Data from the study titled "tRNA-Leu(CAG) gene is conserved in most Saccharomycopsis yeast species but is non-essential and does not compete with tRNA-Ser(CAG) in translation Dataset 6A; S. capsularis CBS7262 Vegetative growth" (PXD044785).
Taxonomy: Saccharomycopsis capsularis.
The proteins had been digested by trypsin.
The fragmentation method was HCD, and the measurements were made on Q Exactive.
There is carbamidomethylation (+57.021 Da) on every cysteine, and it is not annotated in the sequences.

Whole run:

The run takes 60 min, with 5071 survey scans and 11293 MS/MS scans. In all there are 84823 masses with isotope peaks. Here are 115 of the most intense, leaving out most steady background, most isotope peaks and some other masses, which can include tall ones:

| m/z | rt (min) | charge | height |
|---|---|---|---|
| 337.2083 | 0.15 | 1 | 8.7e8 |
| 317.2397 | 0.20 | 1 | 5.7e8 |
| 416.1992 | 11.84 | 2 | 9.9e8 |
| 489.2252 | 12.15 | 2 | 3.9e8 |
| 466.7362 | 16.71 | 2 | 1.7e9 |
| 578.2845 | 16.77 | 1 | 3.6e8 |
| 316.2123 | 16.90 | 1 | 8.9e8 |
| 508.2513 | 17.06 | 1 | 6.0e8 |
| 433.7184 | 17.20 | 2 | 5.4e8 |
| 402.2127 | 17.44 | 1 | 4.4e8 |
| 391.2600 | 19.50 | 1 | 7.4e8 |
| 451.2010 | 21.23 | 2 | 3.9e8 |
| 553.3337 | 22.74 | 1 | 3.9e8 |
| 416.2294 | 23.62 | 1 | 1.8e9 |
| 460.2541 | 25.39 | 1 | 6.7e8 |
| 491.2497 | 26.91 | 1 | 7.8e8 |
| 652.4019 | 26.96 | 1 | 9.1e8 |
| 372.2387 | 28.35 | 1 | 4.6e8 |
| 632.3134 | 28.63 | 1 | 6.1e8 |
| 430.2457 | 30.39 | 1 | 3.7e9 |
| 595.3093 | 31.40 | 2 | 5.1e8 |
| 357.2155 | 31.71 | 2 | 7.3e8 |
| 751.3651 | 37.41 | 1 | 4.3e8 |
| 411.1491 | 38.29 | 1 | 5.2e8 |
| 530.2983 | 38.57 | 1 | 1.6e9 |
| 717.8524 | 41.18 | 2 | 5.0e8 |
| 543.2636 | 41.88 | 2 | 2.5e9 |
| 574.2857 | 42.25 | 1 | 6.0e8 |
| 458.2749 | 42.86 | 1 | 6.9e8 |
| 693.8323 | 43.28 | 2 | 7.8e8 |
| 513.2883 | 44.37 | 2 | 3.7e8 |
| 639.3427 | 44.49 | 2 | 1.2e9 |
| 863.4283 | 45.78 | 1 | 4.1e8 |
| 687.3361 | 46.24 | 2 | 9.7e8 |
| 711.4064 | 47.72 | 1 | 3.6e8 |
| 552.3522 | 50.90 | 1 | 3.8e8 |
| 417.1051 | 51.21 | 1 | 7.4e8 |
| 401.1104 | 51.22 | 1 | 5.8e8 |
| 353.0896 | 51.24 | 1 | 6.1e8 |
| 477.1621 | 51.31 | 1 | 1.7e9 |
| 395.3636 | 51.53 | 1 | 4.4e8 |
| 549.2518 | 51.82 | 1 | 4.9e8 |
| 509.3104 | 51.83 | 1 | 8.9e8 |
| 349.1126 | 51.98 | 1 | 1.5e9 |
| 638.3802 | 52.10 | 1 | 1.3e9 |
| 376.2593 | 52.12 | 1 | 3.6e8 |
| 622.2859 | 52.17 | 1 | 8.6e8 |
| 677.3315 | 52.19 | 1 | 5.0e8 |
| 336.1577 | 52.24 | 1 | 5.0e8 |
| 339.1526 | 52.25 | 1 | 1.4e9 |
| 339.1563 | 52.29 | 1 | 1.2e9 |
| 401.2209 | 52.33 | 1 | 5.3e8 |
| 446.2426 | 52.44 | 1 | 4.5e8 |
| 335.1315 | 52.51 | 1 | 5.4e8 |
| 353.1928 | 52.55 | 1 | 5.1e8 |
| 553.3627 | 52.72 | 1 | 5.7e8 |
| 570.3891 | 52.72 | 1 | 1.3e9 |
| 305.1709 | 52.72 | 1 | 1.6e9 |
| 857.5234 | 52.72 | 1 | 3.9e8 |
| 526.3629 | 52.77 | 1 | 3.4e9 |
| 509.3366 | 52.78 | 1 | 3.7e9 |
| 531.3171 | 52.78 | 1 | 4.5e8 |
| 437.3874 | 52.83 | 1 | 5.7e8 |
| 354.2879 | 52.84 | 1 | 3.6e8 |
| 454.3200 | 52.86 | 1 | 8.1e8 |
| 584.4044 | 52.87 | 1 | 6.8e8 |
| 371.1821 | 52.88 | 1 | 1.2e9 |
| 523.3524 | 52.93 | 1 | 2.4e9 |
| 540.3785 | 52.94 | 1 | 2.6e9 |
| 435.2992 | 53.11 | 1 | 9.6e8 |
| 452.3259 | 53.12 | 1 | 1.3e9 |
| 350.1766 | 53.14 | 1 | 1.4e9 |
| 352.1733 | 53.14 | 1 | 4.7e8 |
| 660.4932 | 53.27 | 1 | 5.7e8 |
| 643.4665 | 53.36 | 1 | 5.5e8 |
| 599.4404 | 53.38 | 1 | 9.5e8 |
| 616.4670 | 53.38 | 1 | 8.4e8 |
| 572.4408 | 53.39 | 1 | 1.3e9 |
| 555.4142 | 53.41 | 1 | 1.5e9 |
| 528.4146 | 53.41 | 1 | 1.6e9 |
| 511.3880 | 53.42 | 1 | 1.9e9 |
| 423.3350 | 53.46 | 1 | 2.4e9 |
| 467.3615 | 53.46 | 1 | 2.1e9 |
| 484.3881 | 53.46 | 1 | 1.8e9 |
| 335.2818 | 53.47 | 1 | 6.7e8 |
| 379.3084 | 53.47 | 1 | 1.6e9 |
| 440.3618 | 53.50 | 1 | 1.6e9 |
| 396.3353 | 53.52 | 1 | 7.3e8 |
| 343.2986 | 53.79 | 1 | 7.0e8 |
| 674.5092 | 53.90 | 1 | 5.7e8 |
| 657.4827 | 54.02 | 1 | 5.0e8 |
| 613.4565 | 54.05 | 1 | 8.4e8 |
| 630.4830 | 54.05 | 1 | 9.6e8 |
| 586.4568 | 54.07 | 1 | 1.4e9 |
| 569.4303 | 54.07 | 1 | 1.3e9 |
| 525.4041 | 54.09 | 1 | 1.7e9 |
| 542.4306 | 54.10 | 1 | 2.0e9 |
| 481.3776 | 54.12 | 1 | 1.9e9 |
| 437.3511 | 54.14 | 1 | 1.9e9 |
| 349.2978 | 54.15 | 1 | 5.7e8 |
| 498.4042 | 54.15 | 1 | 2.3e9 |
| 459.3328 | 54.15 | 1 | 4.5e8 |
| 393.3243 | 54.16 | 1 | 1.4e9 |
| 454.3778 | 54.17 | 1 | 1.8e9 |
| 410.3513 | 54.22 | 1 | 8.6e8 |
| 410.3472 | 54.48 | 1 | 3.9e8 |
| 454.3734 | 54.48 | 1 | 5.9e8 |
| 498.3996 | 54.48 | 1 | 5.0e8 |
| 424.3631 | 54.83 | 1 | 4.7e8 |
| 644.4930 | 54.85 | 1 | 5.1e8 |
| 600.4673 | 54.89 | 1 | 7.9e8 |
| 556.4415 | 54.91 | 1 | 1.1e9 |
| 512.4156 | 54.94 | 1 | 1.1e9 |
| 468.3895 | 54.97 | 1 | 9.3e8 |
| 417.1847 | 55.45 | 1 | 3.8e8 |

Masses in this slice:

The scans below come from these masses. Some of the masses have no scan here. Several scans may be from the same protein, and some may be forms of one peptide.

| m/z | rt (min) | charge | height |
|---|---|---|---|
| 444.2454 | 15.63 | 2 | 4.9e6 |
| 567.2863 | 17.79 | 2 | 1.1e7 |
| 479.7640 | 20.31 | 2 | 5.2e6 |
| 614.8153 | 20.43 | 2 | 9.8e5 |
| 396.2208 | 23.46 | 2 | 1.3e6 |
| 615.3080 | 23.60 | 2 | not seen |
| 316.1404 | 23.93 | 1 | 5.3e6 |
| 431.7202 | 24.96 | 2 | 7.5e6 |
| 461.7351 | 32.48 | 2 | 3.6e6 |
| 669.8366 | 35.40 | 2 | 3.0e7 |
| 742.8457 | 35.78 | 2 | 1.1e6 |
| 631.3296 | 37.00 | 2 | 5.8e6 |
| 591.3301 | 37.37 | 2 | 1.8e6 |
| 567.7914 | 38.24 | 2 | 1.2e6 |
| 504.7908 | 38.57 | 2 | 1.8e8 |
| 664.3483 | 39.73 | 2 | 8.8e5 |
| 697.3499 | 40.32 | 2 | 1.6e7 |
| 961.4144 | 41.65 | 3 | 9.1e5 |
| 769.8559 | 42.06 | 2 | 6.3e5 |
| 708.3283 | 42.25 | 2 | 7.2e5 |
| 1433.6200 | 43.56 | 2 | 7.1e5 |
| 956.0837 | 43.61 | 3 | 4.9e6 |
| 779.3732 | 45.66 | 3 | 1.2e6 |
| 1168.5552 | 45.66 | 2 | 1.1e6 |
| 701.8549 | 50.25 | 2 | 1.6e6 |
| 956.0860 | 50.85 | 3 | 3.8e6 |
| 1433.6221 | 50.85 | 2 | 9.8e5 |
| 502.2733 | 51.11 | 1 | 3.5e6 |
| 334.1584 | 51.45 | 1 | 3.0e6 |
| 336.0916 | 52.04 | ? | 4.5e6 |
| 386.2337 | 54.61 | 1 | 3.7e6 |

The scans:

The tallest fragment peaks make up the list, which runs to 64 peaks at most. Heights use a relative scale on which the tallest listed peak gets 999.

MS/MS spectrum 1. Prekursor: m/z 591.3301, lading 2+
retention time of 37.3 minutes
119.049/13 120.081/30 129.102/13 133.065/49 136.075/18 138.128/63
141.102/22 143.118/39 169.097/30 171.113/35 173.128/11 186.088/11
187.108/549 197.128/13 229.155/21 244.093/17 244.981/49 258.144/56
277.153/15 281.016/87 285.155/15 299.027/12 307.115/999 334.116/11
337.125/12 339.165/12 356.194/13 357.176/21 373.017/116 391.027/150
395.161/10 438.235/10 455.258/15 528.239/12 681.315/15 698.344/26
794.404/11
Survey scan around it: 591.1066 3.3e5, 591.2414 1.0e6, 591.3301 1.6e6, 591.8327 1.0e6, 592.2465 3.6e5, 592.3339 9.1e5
Marked peaks: y2+ = 187.11; y3+ = 258.14; b2+ = 171.11; b4+ = 356.19; b5+ = 455.26; b7+ = 698.34; y2-H2O+ = 169.10; b4-NH3+ = 339.17; b5-NH3+ = 438.24; b7-NH3+ = 681.32; b8-NH3+ = 794.40; a2+ = 143.12; VAN internal = 285.16; NEI internal = 357.18
Candidate sequences:
1) AVANVNEIIAPA (99%)
Source protein: phosphopyruvate hydratase (DASC09_020680, A0AAV5QIS0, Saccharomycopsis crataegensis)

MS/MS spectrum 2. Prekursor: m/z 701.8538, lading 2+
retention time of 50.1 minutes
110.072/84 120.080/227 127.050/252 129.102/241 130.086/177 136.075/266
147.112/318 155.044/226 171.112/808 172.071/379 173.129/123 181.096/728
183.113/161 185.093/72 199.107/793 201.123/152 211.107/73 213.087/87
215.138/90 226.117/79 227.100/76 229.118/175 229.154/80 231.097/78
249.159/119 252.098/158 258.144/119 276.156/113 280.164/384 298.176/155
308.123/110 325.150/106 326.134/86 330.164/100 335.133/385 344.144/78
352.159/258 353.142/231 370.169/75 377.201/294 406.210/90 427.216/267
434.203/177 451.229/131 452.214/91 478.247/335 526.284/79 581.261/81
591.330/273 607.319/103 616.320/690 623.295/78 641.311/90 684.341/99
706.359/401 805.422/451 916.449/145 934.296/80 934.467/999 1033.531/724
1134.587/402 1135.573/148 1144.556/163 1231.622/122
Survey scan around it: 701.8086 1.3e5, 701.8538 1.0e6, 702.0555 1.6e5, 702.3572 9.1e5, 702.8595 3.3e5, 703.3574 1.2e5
Marked peaks: y1+ = 147.11; y2+ = 276.16; y3+ = 377.20; y4+ = 478.25; y5+ = 591.33; y6+ = 706.36; y7+ = 805.42; y8+ = 934.47; y9+ = 1033.53; y10+ = 1134.59; y11+ = 1231.62; y11++ = 616.32; b2+ = 172.07; b4+ = 370.17; y1-H2O+ = 129.10; y1-NH3+ = 130.09; y2-H2O+ = 258.14; y8-H2O+ = 916.45; y11-H2O++ = 607.32; b2-NH3+ = 155.04; b3-NH3+ = 252.10; b4-H2O+ = 352.16; b4-NH3+ = 353.14; b5-H2O+ = 451.23; b5-NH3+ = 452.21; b6-NH3+ = 581.26; PT-CO internal = 171.11; TV-CO internal = 173.13; PT-H2O internal = 181.10; TV-H2O internal = 183.11; PT internal = 199.11; TV internal = 201.12; VE-H2O internal = 211.11; TE-H2O internal = 213.09; LT internal = 215.14; VE internal = 229.12; TE internal = 231.10; PTV-H2O internal = 280.16; PTV internal = 298.18; EVD-H2O internal = 326.13; TVE internal = 330.16; EVD internal = 344.14; PTVE internal = 427.22; PTVEV internal = 526.28; PTVEVD internal = 641.31
Candidate sequences:
1) GNPTVEVDLTTEK (99%)
Source protein: phosphopyruvate hydratase (DASC09_020680, A0AAV5QIS0, Saccharomycopsis crataegensis)

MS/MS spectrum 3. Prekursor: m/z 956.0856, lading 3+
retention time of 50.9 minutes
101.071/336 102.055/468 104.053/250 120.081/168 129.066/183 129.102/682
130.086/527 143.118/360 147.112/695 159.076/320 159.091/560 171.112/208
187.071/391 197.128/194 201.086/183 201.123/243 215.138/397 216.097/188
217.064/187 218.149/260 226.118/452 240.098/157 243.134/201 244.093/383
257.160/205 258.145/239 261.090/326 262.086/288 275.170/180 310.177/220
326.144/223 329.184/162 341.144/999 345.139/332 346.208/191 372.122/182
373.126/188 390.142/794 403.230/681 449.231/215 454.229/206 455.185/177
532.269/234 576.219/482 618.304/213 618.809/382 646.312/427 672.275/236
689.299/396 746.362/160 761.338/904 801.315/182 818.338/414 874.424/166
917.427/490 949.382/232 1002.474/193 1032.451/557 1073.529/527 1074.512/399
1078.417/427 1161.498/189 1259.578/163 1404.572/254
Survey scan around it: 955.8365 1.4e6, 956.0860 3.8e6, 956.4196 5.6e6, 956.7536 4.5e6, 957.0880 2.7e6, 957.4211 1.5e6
Marked peaks: y1+ = 147.11; y7+ = 761.34; y9+ = 917.43; y10+ = 1032.45; y11+ = 1161.50; y14+ = 1404.57; b2+ = 262.09; b3+ = 390.14; b4+ = 576.22; b5+ = 689.30; b6+ = 818.34; b7+ = 949.38; b8+ = 1078.42; y1-H2O+ = 129.10; y1-NH3+ = 130.09; b3-CH4SO+ = 326.14; b5-NH3+ = 672.28; b6-NH3+ = 801.32; TGG internal = 216.10; GGE internal = 244.09; TGGE internal = 345.14; imm. Q = 101.07; imm. E = 102.06; imm. M = 104.05; imm. W = 159.09
Candidate sequences:
1) M[Oxidation]NQWLEMEIGITGGEEDGVNNEAADK (98%)
Source protein: Fructose-bisphosphate aldolase (DASC09_045880, A0AAV5QQR6, Saccharomycopsis crataegensis)

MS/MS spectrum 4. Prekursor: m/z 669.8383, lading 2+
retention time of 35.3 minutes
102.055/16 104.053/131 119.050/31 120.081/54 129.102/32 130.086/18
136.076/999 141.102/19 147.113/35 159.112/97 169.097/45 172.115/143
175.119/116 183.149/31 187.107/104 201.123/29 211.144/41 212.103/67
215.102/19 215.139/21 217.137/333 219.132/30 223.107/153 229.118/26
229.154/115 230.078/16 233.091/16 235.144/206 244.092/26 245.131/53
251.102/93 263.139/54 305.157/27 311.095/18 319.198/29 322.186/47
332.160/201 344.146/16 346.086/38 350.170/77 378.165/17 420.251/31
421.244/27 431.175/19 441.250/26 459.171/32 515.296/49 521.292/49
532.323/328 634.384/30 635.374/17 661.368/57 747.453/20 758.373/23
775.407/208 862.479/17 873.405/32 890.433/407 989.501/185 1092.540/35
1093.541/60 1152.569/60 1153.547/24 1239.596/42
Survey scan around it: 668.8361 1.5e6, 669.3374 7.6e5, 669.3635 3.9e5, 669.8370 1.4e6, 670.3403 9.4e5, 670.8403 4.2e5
Marked peaks: y1+ = 147.11; y3+ = 319.20; y4+ = 420.25; y5+ = 521.29; y6+ = 634.38; y7+ = 747.45; y8+ = 862.48; y10+ = 1092.54; b2+ = 245.13; y1-H2O+ = 129.10; y1-NH3+ = 130.09; y2-NH3+ = 201.12; a2+ = 217.14; a3+ = 332.16; imm. M = 104.05; y10+ 13C = 1093.54
Candidate sequences:
1) MLDDDILTTTAK isolated at M+2 (98%)
Source protein: Aip5 protein (DASC09_038200, A0AAV5QPL0, Saccharomycopsis crataegensis)

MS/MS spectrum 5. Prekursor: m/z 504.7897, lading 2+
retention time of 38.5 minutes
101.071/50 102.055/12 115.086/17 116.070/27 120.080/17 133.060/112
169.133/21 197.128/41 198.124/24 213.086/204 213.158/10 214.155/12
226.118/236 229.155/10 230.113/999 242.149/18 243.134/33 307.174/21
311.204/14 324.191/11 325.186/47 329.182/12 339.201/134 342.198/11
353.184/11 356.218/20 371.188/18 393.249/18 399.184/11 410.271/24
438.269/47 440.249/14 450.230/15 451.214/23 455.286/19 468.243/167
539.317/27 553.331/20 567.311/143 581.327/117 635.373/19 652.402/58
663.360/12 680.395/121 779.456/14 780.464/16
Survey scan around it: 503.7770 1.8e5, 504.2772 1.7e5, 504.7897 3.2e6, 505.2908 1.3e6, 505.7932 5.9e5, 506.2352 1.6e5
Marked peaks: y3+ = 393.25; y5+ = 567.31; y6+ = 680.40; y7+ = 779.46; b2+ = 230.11; b3+ = 329.18; b2-NH3+ = 213.09; VI internal = 213.16; imm. Q = 101.07; imm. F = 120.08
Candidate sequences:
1) TQVISSVFK (95%)
Source protein: Utp18 protein (DASC09_044620, A0AAV5QQI8, Saccharomycopsis crataegensis)

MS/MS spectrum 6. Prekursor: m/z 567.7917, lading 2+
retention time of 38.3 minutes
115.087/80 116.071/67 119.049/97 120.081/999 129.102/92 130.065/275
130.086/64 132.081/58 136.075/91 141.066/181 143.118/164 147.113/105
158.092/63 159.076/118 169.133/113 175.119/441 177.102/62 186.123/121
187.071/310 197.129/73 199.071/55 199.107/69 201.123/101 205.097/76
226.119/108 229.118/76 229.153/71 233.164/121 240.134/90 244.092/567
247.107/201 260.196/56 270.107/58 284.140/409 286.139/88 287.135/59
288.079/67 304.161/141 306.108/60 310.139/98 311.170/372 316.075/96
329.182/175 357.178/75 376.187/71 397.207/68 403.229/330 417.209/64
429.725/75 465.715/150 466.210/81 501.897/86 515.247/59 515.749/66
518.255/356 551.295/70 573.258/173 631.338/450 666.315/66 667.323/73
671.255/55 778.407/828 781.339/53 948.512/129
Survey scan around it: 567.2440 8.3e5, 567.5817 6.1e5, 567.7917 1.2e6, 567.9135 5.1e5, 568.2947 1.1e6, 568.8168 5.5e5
Marked peaks: y1+ = 175.12; y2+ = 304.16; y3+ = 403.23; y4+ = 518.26; y5+ = 631.34; y6+ = 778.41; y8+ = 948.51; b2+ = 187.07; b3+ = 244.09; b4+ = 357.18; y1-NH3+ = 158.09; y2-NH3+ = 287.14; a2+ = 159.08; a4+ = 329.18; ID-CO internal = 201.12; ID internal = 229.12; DGL internal = 286.14; FID internal = 376.19; imm. F = 120.08
Candidate sequences:
1) ADGLFIDVER (75%)
2) other (25%)

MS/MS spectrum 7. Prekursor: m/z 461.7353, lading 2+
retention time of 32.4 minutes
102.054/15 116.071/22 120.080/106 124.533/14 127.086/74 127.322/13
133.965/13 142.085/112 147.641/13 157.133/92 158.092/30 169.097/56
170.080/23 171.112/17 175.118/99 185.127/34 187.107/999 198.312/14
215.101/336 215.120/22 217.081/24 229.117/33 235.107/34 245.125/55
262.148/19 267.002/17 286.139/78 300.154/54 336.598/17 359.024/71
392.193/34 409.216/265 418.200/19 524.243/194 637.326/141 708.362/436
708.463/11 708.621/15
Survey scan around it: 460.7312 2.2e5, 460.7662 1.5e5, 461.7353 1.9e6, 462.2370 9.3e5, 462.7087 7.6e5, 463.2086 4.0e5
Marked peaks: y1+ = 175.12; y2+ = 262.15; y3+ = 409.22; y4+ = 524.24; y5+ = 637.33; y6+ = 708.36; b2+ = 215.10; b3+ = 286.14; y1-NH3+ = 158.09; y2-NH3+ = 245.13; y3-NH3+ = 392.19; a2+ = 187.11; AL-CO internal = 157.13; VA internal = 171.11; AL internal = 185.13; LD internal = 229.12; FS internal = 235.11; ALD internal = 300.15; imm. F = 120.08
Candidate sequences:
1) DVALDFSR (99%)
Source protein: Mitochondrial 37S ribosomal protein (DASC09_022110, A0AAV5QJM3, Saccharomycopsis crataegensis)

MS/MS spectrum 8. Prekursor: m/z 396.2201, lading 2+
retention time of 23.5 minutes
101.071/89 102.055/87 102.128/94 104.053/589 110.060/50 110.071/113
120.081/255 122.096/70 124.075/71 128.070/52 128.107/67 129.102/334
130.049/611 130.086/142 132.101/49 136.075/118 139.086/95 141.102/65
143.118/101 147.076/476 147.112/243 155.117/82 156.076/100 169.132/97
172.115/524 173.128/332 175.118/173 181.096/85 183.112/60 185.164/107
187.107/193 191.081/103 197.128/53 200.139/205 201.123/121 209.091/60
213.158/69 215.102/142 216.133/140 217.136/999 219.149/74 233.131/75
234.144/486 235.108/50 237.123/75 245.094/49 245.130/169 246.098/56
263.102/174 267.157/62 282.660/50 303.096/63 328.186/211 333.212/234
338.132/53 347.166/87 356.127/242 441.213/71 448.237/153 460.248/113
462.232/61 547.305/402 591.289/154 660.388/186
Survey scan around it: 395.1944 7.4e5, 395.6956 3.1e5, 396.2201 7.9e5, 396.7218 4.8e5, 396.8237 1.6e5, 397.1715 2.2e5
Marked peaks: y1+ = 147.11; y2+ = 234.14; y3+ = 333.21; y4+ = 448.24; y5+ = 547.31; y6+ = 660.39; b2+ = 245.13; y1-H2O+ = 129.10; y1-NH3+ = 130.09; y2-H2O+ = 216.13; b4-H2O+ = 441.21; a2+ = 217.14; LVD internal = 328.19; imm. M = 104.05
Candidate sequences:
1) MLVDVSK (99%)
Source protein: T-complex protein 1 subunit delta (DASC09_012760, A0AAV5QGW1, Saccharomycopsis crataegensis)

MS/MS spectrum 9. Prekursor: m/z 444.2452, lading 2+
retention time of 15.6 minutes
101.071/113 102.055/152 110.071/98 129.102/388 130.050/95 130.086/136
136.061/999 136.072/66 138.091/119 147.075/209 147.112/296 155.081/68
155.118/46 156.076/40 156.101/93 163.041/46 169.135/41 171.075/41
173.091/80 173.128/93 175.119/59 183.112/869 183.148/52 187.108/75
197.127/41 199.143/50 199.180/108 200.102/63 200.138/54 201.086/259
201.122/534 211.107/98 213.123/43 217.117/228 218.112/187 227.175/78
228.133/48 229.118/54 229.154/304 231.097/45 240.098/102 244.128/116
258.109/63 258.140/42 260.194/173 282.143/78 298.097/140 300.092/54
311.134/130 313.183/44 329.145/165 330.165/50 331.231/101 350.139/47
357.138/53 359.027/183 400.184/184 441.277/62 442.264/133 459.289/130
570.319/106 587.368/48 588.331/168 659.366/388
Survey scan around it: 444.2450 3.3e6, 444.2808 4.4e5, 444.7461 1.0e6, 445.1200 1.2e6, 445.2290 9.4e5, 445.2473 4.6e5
Marked peaks: y1+ = 147.11; y2+ = 260.19; y3+ = 331.23; y4+ = 459.29; y5+ = 588.33; y6+ = 659.37; b2+ = 229.12; y1-H2O+ = 129.10; y1-NH3+ = 130.09; y4-H2O+ = 441.28; y4-NH3+ = 442.26; y5-H2O+ = 570.32; b2-H2O+ = 211.11; b3-H2O+ = 282.14; a1+ = 102.06; a2+ = 201.12; AEQ-H2O internal = 311.13; QAL internal = 313.18; AEQ internal = 329.15; imm. Q = 101.07
Candidate sequences:
1) EVAEQALK (98%)
Source protein: Sterol 24-C-methyltransferase (DASC09_052710, A0AAV5QTA8, Saccharomycopsis crataegensis)

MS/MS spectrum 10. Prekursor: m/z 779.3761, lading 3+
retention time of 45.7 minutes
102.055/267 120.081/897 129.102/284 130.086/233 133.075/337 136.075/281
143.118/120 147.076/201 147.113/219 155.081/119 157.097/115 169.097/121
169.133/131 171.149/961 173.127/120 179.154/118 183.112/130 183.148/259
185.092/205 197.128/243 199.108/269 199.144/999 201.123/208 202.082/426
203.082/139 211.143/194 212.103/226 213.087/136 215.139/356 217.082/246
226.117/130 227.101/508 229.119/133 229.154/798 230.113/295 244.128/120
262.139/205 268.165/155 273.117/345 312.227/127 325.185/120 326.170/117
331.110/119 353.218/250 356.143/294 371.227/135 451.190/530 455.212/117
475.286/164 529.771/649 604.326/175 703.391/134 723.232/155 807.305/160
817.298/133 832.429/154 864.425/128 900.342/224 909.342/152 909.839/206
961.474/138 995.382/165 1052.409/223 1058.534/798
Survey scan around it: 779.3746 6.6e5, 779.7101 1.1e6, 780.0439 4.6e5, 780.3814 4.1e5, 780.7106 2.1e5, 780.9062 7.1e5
Marked peaks: y1+ = 147.11; y4+ = 475.29; y5+ = 604.33; y6+ = 703.39; y7+ = 832.43; y8+ = 961.47; y9+ = 1058.53; y9++ = 529.77; b2+ = 202.08; b3+ = 273.12; b10+ = 1052.41; y1-H2O+ = 129.10; y1-NH3+ = 130.09; y2-NH3+ = 229.15; PEE internal = 356.14; PEEV internal = 455.21; imm. E = 102.06; imm. F = 120.08
Candidate sequences:
1) SNAAETDFSEILPEEVETQVK (99%)
Source protein: Nucleolar protein 58 (DASC09_049470, A0AAV5QSQ8, Saccharomycopsis crataegensis)

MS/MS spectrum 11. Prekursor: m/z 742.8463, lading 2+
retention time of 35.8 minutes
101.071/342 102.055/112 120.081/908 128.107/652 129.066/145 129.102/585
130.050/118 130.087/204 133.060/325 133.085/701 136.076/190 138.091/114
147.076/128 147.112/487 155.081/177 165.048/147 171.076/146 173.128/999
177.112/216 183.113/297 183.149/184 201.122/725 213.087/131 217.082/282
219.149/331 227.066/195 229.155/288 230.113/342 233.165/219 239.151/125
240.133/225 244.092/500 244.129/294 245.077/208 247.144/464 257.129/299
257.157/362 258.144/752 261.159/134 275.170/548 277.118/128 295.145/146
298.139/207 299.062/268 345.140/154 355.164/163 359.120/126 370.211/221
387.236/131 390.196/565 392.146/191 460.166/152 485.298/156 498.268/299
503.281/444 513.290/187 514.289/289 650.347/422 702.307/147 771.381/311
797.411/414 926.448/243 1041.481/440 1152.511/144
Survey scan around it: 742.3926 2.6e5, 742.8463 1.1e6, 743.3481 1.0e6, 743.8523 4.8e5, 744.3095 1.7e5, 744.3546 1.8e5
Marked peaks: none made
Candidate sequences: not identified

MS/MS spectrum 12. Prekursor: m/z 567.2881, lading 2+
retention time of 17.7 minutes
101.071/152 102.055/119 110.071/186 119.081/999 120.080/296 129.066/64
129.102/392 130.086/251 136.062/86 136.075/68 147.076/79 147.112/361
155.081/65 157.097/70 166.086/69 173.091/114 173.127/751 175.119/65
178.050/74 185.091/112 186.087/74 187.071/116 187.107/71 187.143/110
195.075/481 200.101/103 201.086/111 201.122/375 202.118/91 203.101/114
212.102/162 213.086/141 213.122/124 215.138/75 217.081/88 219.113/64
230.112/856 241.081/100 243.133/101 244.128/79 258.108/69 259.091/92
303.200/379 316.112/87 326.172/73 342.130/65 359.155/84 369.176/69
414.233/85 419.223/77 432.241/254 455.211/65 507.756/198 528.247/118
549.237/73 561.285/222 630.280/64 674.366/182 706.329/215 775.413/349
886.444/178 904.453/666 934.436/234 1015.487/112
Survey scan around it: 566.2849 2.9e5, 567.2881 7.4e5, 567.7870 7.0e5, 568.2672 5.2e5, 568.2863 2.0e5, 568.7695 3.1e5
Marked peaks: none made
Candidate sequences: unknown

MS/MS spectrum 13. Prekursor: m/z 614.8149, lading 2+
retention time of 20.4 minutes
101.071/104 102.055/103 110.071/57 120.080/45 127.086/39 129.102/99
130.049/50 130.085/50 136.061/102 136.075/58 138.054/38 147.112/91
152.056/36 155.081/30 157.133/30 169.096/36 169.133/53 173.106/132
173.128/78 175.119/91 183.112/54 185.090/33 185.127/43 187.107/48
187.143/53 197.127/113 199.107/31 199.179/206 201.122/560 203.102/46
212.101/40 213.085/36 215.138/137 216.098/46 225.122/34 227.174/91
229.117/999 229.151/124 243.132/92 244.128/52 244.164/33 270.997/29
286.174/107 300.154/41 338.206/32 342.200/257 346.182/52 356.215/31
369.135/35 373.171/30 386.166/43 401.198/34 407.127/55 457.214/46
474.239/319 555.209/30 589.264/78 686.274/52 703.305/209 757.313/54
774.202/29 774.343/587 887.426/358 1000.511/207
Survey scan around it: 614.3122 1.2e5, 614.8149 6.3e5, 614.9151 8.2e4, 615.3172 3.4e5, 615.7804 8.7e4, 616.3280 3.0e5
Marked peaks: y1+ = 175.12; y3+ = 346.18; y4+ = 474.24; y5+ = 589.26; y6+ = 703.31; y7+ = 774.34; y8+ = 887.43; y9+ = 1000.51; b2+ = 229.12; b3+ = 342.20; y4-NH3+ = 457.21; y6-NH3+ = 686.27; y7-NH3+ = 757.31; a2+ = 201.12; LA-CO internal = 157.13; LA internal = 185.13; IL-CO internal = 199.18; EI-CO internal = 215.14; EI-H2O internal = 225.12; IL internal = 227.17; EI internal = 243.13; EIL-H2O internal = 338.21; EIL internal = 356.22; imm. Q = 101.07; imm. E = 102.06
Candidate sequences:
1) VEILANDQGNR (50%)
2) VEIIANDQGNR (50%)
Source protein: Hsp70 family chaperone (DASC09_012550, A0AAV5QHI8, Saccharomycopsis crataegensis)

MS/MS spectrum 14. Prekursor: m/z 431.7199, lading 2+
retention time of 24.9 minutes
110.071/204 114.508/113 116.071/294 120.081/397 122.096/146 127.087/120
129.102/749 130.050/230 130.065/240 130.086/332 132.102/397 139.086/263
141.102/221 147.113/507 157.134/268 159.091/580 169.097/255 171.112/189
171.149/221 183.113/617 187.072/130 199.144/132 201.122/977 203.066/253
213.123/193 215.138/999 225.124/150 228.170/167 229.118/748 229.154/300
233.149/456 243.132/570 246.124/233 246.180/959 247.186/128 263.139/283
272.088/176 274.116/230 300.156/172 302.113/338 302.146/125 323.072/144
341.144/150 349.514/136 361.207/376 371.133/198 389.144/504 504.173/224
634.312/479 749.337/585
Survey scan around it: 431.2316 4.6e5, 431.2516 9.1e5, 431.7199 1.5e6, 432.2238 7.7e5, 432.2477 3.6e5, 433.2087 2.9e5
Marked peaks: y1+ = 147.11; y2+ = 246.18; y3+ = 361.21; y5+ = 634.31; y6+ = 749.34; b2+ = 229.12; y1-H2O+ = 129.10; y1-NH3+ = 130.09; y2-H2O+ = 228.17; y2-NH3+ = 229.15; a2+ = 201.12; DSW-H2O internal = 371.13; DSW internal = 389.14; DSWD internal = 504.17; imm. W = 159.09
Candidate sequences:
1) LDSWDVK (98%)
Source protein: a variant or close relative of Acetyl-CoA hydrolase (DASC09_011680, A0AAV5QG76, Saccharomycopsis crataegensis)

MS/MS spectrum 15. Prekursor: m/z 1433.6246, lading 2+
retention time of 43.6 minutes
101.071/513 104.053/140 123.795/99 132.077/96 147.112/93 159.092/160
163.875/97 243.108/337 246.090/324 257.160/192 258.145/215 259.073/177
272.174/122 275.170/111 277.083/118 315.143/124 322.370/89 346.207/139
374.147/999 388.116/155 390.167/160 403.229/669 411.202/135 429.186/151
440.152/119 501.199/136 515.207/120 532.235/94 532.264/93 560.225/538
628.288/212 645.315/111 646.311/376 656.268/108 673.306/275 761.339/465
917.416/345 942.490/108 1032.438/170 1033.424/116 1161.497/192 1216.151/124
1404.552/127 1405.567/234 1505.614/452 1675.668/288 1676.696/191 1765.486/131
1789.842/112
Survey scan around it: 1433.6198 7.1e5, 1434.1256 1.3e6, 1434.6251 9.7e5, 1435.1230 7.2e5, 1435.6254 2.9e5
The same neutral mass as scan 3, in a different charge state, but 7 min earlier. A modification may sit on another residue here, which would move the fragments between the two sites. The peaks in common include that scan's y1+, y7+, y9+, y10+ and y11+.
Marked peaks: y1+ = 147.11; y7+ = 761.34; y9+ = 917.42; y10+ = 1032.44; y11+ = 1161.50; y15+ = 1505.61; b2+ = 246.09; b3+ = 374.15; b4+ = 560.23; b5+ = 673.31; a5+ = 645.32; LEM[Oxidation] internal = 390.17; NQW internal = 429.19; imm. Q = 101.07; imm. M = 104.05; imm. W = 159.09
Candidate sequences:
1) MNQWLEM[Oxidation]EIGITGGEEDGVNNEAADK (90%)
Source protein: Fructose-bisphosphate aldolase (DASC09_045880, A0AAV5QQR6, Saccharomycopsis crataegensis)

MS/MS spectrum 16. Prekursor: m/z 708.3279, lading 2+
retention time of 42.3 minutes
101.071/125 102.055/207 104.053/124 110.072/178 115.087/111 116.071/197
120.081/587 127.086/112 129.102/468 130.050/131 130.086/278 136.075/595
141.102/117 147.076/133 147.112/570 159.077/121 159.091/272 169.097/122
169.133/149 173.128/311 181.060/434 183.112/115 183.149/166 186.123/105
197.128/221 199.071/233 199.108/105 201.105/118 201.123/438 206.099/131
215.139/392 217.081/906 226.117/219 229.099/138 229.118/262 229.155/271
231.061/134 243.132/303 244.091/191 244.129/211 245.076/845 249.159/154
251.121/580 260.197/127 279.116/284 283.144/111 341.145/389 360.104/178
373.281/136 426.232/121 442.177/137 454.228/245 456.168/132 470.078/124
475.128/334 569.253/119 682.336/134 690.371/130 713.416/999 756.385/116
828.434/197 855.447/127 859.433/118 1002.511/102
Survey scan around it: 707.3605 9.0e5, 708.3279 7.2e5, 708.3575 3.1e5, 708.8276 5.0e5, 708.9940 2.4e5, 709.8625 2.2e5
Marked peaks: y1+ = 147.11; y2+ = 260.20; y3+ = 373.28; y6+ = 713.42; y7+ = 828.43; b2+ = 245.08; b3+ = 360.10; b4+ = 475.13; y1-H2O+ = 129.10; y1-NH3+ = 130.09; a2+ = 217.08; DPQ internal = 341.15; LDPQ internal = 454.23; DPQD internal = 456.17; imm. Q = 101.07; imm. E = 102.06
Candidate sequences:
1) DEDDLDPQDLLK (99%)
Source protein: Abp1 protein (DASC09_014900, A0AAV5QGV5, Saccharomycopsis crataegensis)

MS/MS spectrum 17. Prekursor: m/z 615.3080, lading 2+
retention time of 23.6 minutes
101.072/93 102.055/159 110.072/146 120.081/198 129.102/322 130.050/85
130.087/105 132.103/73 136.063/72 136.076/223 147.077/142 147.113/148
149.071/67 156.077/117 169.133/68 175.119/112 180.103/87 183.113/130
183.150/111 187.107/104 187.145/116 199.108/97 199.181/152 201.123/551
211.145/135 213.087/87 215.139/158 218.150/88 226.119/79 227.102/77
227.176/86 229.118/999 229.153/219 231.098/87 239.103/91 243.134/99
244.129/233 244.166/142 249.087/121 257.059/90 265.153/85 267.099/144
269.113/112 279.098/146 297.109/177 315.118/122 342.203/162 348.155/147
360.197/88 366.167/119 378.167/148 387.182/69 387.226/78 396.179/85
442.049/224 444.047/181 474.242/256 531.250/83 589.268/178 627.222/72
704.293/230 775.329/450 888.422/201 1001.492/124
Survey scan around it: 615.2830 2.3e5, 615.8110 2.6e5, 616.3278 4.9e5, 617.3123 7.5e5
Marked peaks: y1+ = 175.12; y4+ = 474.24; y5+ = 589.27; y6+ = 704.29; y7+ = 775.33; y8+ = 888.42; y9+ = 1001.49; b2+ = 229.12; b3+ = 342.20; a2+ = 201.12; imm. Q = 101.07; imm. E = 102.06
Candidate sequences:
1) VEIIAN[Deamidated]DQGNR (95%)
Source protein: Hsp70 family chaperone (DASC09_012550, A0AAV5QHI8, Saccharomycopsis crataegensis)

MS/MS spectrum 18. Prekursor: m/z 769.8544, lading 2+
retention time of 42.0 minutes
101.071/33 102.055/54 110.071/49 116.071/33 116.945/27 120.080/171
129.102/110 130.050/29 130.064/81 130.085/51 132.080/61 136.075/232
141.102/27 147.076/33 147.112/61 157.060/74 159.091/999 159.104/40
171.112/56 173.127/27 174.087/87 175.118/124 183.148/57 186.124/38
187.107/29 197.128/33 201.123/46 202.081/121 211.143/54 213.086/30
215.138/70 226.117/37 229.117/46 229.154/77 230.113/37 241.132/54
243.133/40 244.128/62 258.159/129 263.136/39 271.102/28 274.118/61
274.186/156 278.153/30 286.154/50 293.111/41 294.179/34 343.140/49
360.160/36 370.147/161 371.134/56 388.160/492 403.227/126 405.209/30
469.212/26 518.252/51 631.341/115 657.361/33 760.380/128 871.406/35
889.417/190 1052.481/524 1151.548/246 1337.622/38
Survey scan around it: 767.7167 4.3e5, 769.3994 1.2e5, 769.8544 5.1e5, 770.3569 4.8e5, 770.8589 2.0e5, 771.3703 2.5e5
Marked peaks: y1+ = 175.12; y2+ = 274.19; y3+ = 403.23; y4+ = 518.25; y5+ = 631.34; y6+ = 760.38; y7+ = 889.42; y8+ = 1052.48; y9+ = 1151.55; y10+ = 1337.62; b2+ = 202.08; b3+ = 388.16; y7-H2O+ = 871.41; b3-H2O+ = 370.15; b3-NH3+ = 371.13; b4-H2O+ = 469.21; a2+ = 174.09; a3+ = 360.16; LD-CO internal = 201.12; EL-CO internal = 215.14; LD internal = 229.12; EL internal = 243.13; WV-CO internal = 258.16; VY internal = 263.14; SW internal = 274.12; WV internal = 286.15; YE internal = 293.11; imm. E = 102.06; imm. Y = 136.08; imm. W = 159.09
Candidate sequences:
1) NSWVYEELDQ[Deamidated]VR (99%)
Source protein: Electron transfer flavoprotein-ubiquinone oxidoreductase (DASC09_006210, A0AAV5QF61, Saccharomycopsis crataegensis)

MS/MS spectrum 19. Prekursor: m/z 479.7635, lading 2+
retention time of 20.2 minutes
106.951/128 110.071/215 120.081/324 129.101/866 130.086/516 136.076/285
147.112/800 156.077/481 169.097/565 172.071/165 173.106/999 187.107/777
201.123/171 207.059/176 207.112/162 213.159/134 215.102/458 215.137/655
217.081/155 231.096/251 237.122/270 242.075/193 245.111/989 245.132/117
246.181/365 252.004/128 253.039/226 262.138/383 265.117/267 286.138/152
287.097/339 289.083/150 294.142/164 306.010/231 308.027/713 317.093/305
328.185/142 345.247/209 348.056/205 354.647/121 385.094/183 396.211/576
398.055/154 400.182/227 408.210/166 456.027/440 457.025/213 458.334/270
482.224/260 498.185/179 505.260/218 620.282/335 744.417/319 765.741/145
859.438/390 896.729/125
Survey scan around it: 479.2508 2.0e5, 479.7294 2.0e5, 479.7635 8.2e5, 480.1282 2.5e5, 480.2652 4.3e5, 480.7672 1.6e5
Marked peaks: none made
Candidate sequences: no peptide assigned

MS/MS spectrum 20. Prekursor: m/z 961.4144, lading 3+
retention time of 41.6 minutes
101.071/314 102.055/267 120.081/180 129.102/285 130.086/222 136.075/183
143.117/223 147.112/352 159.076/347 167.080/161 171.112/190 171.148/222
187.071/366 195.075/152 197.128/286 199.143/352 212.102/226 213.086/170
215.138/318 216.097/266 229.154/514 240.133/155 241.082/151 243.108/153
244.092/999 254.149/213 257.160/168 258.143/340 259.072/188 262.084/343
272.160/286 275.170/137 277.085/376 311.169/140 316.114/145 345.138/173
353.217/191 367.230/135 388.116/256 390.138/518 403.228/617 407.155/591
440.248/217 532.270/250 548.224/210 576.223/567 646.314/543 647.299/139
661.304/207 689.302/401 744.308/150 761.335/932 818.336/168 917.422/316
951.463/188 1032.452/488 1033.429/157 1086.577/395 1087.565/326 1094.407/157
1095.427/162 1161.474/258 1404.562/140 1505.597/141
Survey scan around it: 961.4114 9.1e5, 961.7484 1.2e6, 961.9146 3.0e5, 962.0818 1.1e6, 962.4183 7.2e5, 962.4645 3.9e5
Marked peaks: none made
Candidate sequences: unassigned

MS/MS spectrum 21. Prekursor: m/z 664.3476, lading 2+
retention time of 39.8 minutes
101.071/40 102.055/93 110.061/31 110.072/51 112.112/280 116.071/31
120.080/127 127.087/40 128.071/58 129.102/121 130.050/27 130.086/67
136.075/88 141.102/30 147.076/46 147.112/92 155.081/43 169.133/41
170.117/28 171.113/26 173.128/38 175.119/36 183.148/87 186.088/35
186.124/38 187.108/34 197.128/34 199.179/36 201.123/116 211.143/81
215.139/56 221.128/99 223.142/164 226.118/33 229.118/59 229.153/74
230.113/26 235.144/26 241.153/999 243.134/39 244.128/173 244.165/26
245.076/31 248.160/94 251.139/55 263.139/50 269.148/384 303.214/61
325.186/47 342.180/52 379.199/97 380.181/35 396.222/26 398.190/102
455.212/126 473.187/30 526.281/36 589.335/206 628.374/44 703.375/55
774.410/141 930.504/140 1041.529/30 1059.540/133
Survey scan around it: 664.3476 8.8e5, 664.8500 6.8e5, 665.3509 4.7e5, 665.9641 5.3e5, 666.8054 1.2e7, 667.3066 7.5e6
Marked peaks: y1+ = 147.11; y2+ = 248.16; y3+ = 379.20; y5+ = 589.34; y6+ = 703.38; y7+ = 774.41; y9+ = 930.50; y10+ = 1059.54; b2+ = 269.15; b3+ = 398.19; b4+ = 455.21; y1-H2O+ = 129.10; y1-NH3+ = 130.09; y10-H2O+ = 1041.53; b2-H2O+ = 251.14; b3-H2O+ = 380.18; a1+ = 128.07; a2+ = 241.15; VA internal = 171.11; PI-CO internal = 183.15; AN internal = 186.09; PI internal = 211.14; LE-CO internal = 215.14; LE internal = 243.13; NPI internal = 325.19; PIM internal = 342.18; ANPI internal = 396.22; imm. E = 102.06
Candidate sequences:
1) [Delta:H(2)C(2)]-ELEGVANPIMTK (85%)
2) other (15%)
Source protein: Hsp70 family chaperone (DASC09_012550, A0AAV5QHI8, Saccharomycopsis crataegensis)

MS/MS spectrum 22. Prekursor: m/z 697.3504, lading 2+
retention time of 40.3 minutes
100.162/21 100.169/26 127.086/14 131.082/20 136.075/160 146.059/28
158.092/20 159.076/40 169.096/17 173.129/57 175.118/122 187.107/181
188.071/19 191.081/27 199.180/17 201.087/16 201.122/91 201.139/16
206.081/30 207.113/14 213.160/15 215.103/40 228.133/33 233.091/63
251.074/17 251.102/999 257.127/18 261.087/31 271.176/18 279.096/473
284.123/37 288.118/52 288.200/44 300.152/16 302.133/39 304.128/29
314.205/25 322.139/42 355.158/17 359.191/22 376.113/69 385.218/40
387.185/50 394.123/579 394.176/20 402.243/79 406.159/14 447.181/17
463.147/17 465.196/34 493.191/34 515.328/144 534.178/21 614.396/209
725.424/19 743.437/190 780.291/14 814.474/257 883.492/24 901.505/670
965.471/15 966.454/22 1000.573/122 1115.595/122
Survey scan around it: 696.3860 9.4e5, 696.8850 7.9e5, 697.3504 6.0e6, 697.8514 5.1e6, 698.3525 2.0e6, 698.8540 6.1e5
Marked peaks: none made
Candidate sequences: unidentified

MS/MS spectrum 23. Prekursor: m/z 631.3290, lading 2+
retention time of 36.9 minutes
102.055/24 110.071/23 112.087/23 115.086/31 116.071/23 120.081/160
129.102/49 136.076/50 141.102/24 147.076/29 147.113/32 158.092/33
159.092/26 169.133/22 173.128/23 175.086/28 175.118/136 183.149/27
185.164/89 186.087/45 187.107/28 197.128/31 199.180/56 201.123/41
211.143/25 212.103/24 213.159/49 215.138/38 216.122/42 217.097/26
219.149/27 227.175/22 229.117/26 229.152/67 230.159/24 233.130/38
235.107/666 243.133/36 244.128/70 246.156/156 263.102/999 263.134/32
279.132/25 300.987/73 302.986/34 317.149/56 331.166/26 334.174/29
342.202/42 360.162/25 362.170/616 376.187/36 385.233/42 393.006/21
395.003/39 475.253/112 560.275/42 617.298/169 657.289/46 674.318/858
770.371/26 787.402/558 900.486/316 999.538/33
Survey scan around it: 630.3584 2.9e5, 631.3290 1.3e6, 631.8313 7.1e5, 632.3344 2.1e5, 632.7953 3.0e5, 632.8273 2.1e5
Marked peaks: none made
Candidate sequences: unidentified

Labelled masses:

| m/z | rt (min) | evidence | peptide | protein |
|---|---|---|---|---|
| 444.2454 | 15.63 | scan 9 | EVAEQALK | Sterol 24-C-methyltransferase (A0AAV5QTA8) |
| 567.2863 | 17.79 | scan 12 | unknown | - |
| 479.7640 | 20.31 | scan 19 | unknown | - |
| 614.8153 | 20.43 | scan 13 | VEILANDQGNR (I or L uncertain) | Hsp70 family chaperone (A0AAV5QHI8) |
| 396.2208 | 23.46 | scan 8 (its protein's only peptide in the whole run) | MLVDVSK | T-complex protein 1 subunit delta (A0AAV5QGW1) (rests on one peptide) |
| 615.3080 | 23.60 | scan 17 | VEIIAN[Deamidated]DQGNR | Hsp70 family chaperone (A0AAV5QHI8) |
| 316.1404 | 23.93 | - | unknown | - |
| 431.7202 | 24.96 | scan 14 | LDSWDVK | a variant or close relative of Acetyl-CoA hydrolase (A0AAV5QG76) |
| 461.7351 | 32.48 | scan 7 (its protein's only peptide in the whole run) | DVALDFSR | Mitochondrial 37S ribosomal protein (A0AAV5QJM3) (rests on one peptide) |
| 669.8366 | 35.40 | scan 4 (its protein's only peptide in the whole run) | MLDDDILTTTAK isolated at M+2 | Aip5 protein (A0AAV5QPL0) (rests on one peptide) |
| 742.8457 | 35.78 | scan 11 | unknown | - |
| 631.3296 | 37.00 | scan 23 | unknown | - |
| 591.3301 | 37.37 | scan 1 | AVANVNEIIAPA | phosphopyruvate hydratase (A0AAV5QIS0) |
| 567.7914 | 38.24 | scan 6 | ADGLFIDVER (uncertain) | - |
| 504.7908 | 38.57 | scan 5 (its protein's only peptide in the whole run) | TQVISSVFK | Utp18 protein (A0AAV5QQI8) (rests on one peptide) |
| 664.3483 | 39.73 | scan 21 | [Delta:H(2)C(2)]-ELEGVANPIMTK | Hsp70 family chaperone (A0AAV5QHI8) |
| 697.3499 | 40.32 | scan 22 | unknown | - |
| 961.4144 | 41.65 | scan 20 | unknown | - |
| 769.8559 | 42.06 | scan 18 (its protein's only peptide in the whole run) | NSWVYEELDQ[Deamidated]VR | Electron transfer flavoprotein-ubiquinone oxidoreductase (A0AAV5QF61) (rests on one peptide) |
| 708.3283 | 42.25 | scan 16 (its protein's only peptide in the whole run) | DEDDLDPQDLLK | Abp1 protein (A0AAV5QGV5) (rests on one peptide) |
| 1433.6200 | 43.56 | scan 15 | MNQWLEM[Oxidation]EIGITGGEEDGVNNEAADK | Fructose-bisphosphate aldolase (A0AAV5QQR6) |
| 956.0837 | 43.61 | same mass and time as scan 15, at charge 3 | MNQWLEM[Oxidation]EIGITGGEEDGVNNEAADK | Fructose-bisphosphate aldolase (A0AAV5QQR6) |
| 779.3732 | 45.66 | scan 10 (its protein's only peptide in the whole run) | SNAAETDFSEILPEEVETQVK | Nucleolar protein 58 (A0AAV5QSQ8) (rests on one peptide) |
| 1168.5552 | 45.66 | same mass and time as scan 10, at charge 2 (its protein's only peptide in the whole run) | SNAAETDFSEILPEEVETQVK | Nucleolar protein 58 (A0AAV5QSQ8) (rests on one peptide) |
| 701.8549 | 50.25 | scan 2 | GNPTVEVDLTTEK | phosphopyruvate hydratase (A0AAV5QIS0) |
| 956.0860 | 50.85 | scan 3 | M[Oxidation]NQWLEMEIGITGGEEDGVNNEAADK | Fructose-bisphosphate aldolase (A0AAV5QQR6) |
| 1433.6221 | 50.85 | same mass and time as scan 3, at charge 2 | M[Oxidation]NQWLEMEIGITGGEEDGVNNEAADK | Fructose-bisphosphate aldolase (A0AAV5QQR6) |
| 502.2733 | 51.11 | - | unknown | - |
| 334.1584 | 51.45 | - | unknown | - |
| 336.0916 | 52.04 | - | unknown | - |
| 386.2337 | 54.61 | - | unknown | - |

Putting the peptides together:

- Scans 1 and 2: 2 peptides of phosphopyruvate hydratase (DASC09_020680, A0AAV5QIS0, Saccharomycopsis crataegensis). These scans cover residues 16-28 and 65-76 of its 436 residues.
- Scans 13, 17 and 21: 3 peptides of Hsp70 family chaperone (DASC09_012550, A0AAV5QHI8, Saccharomycopsis crataegensis). These scans cover residues 28-38 and 600-611 of its 648 residues.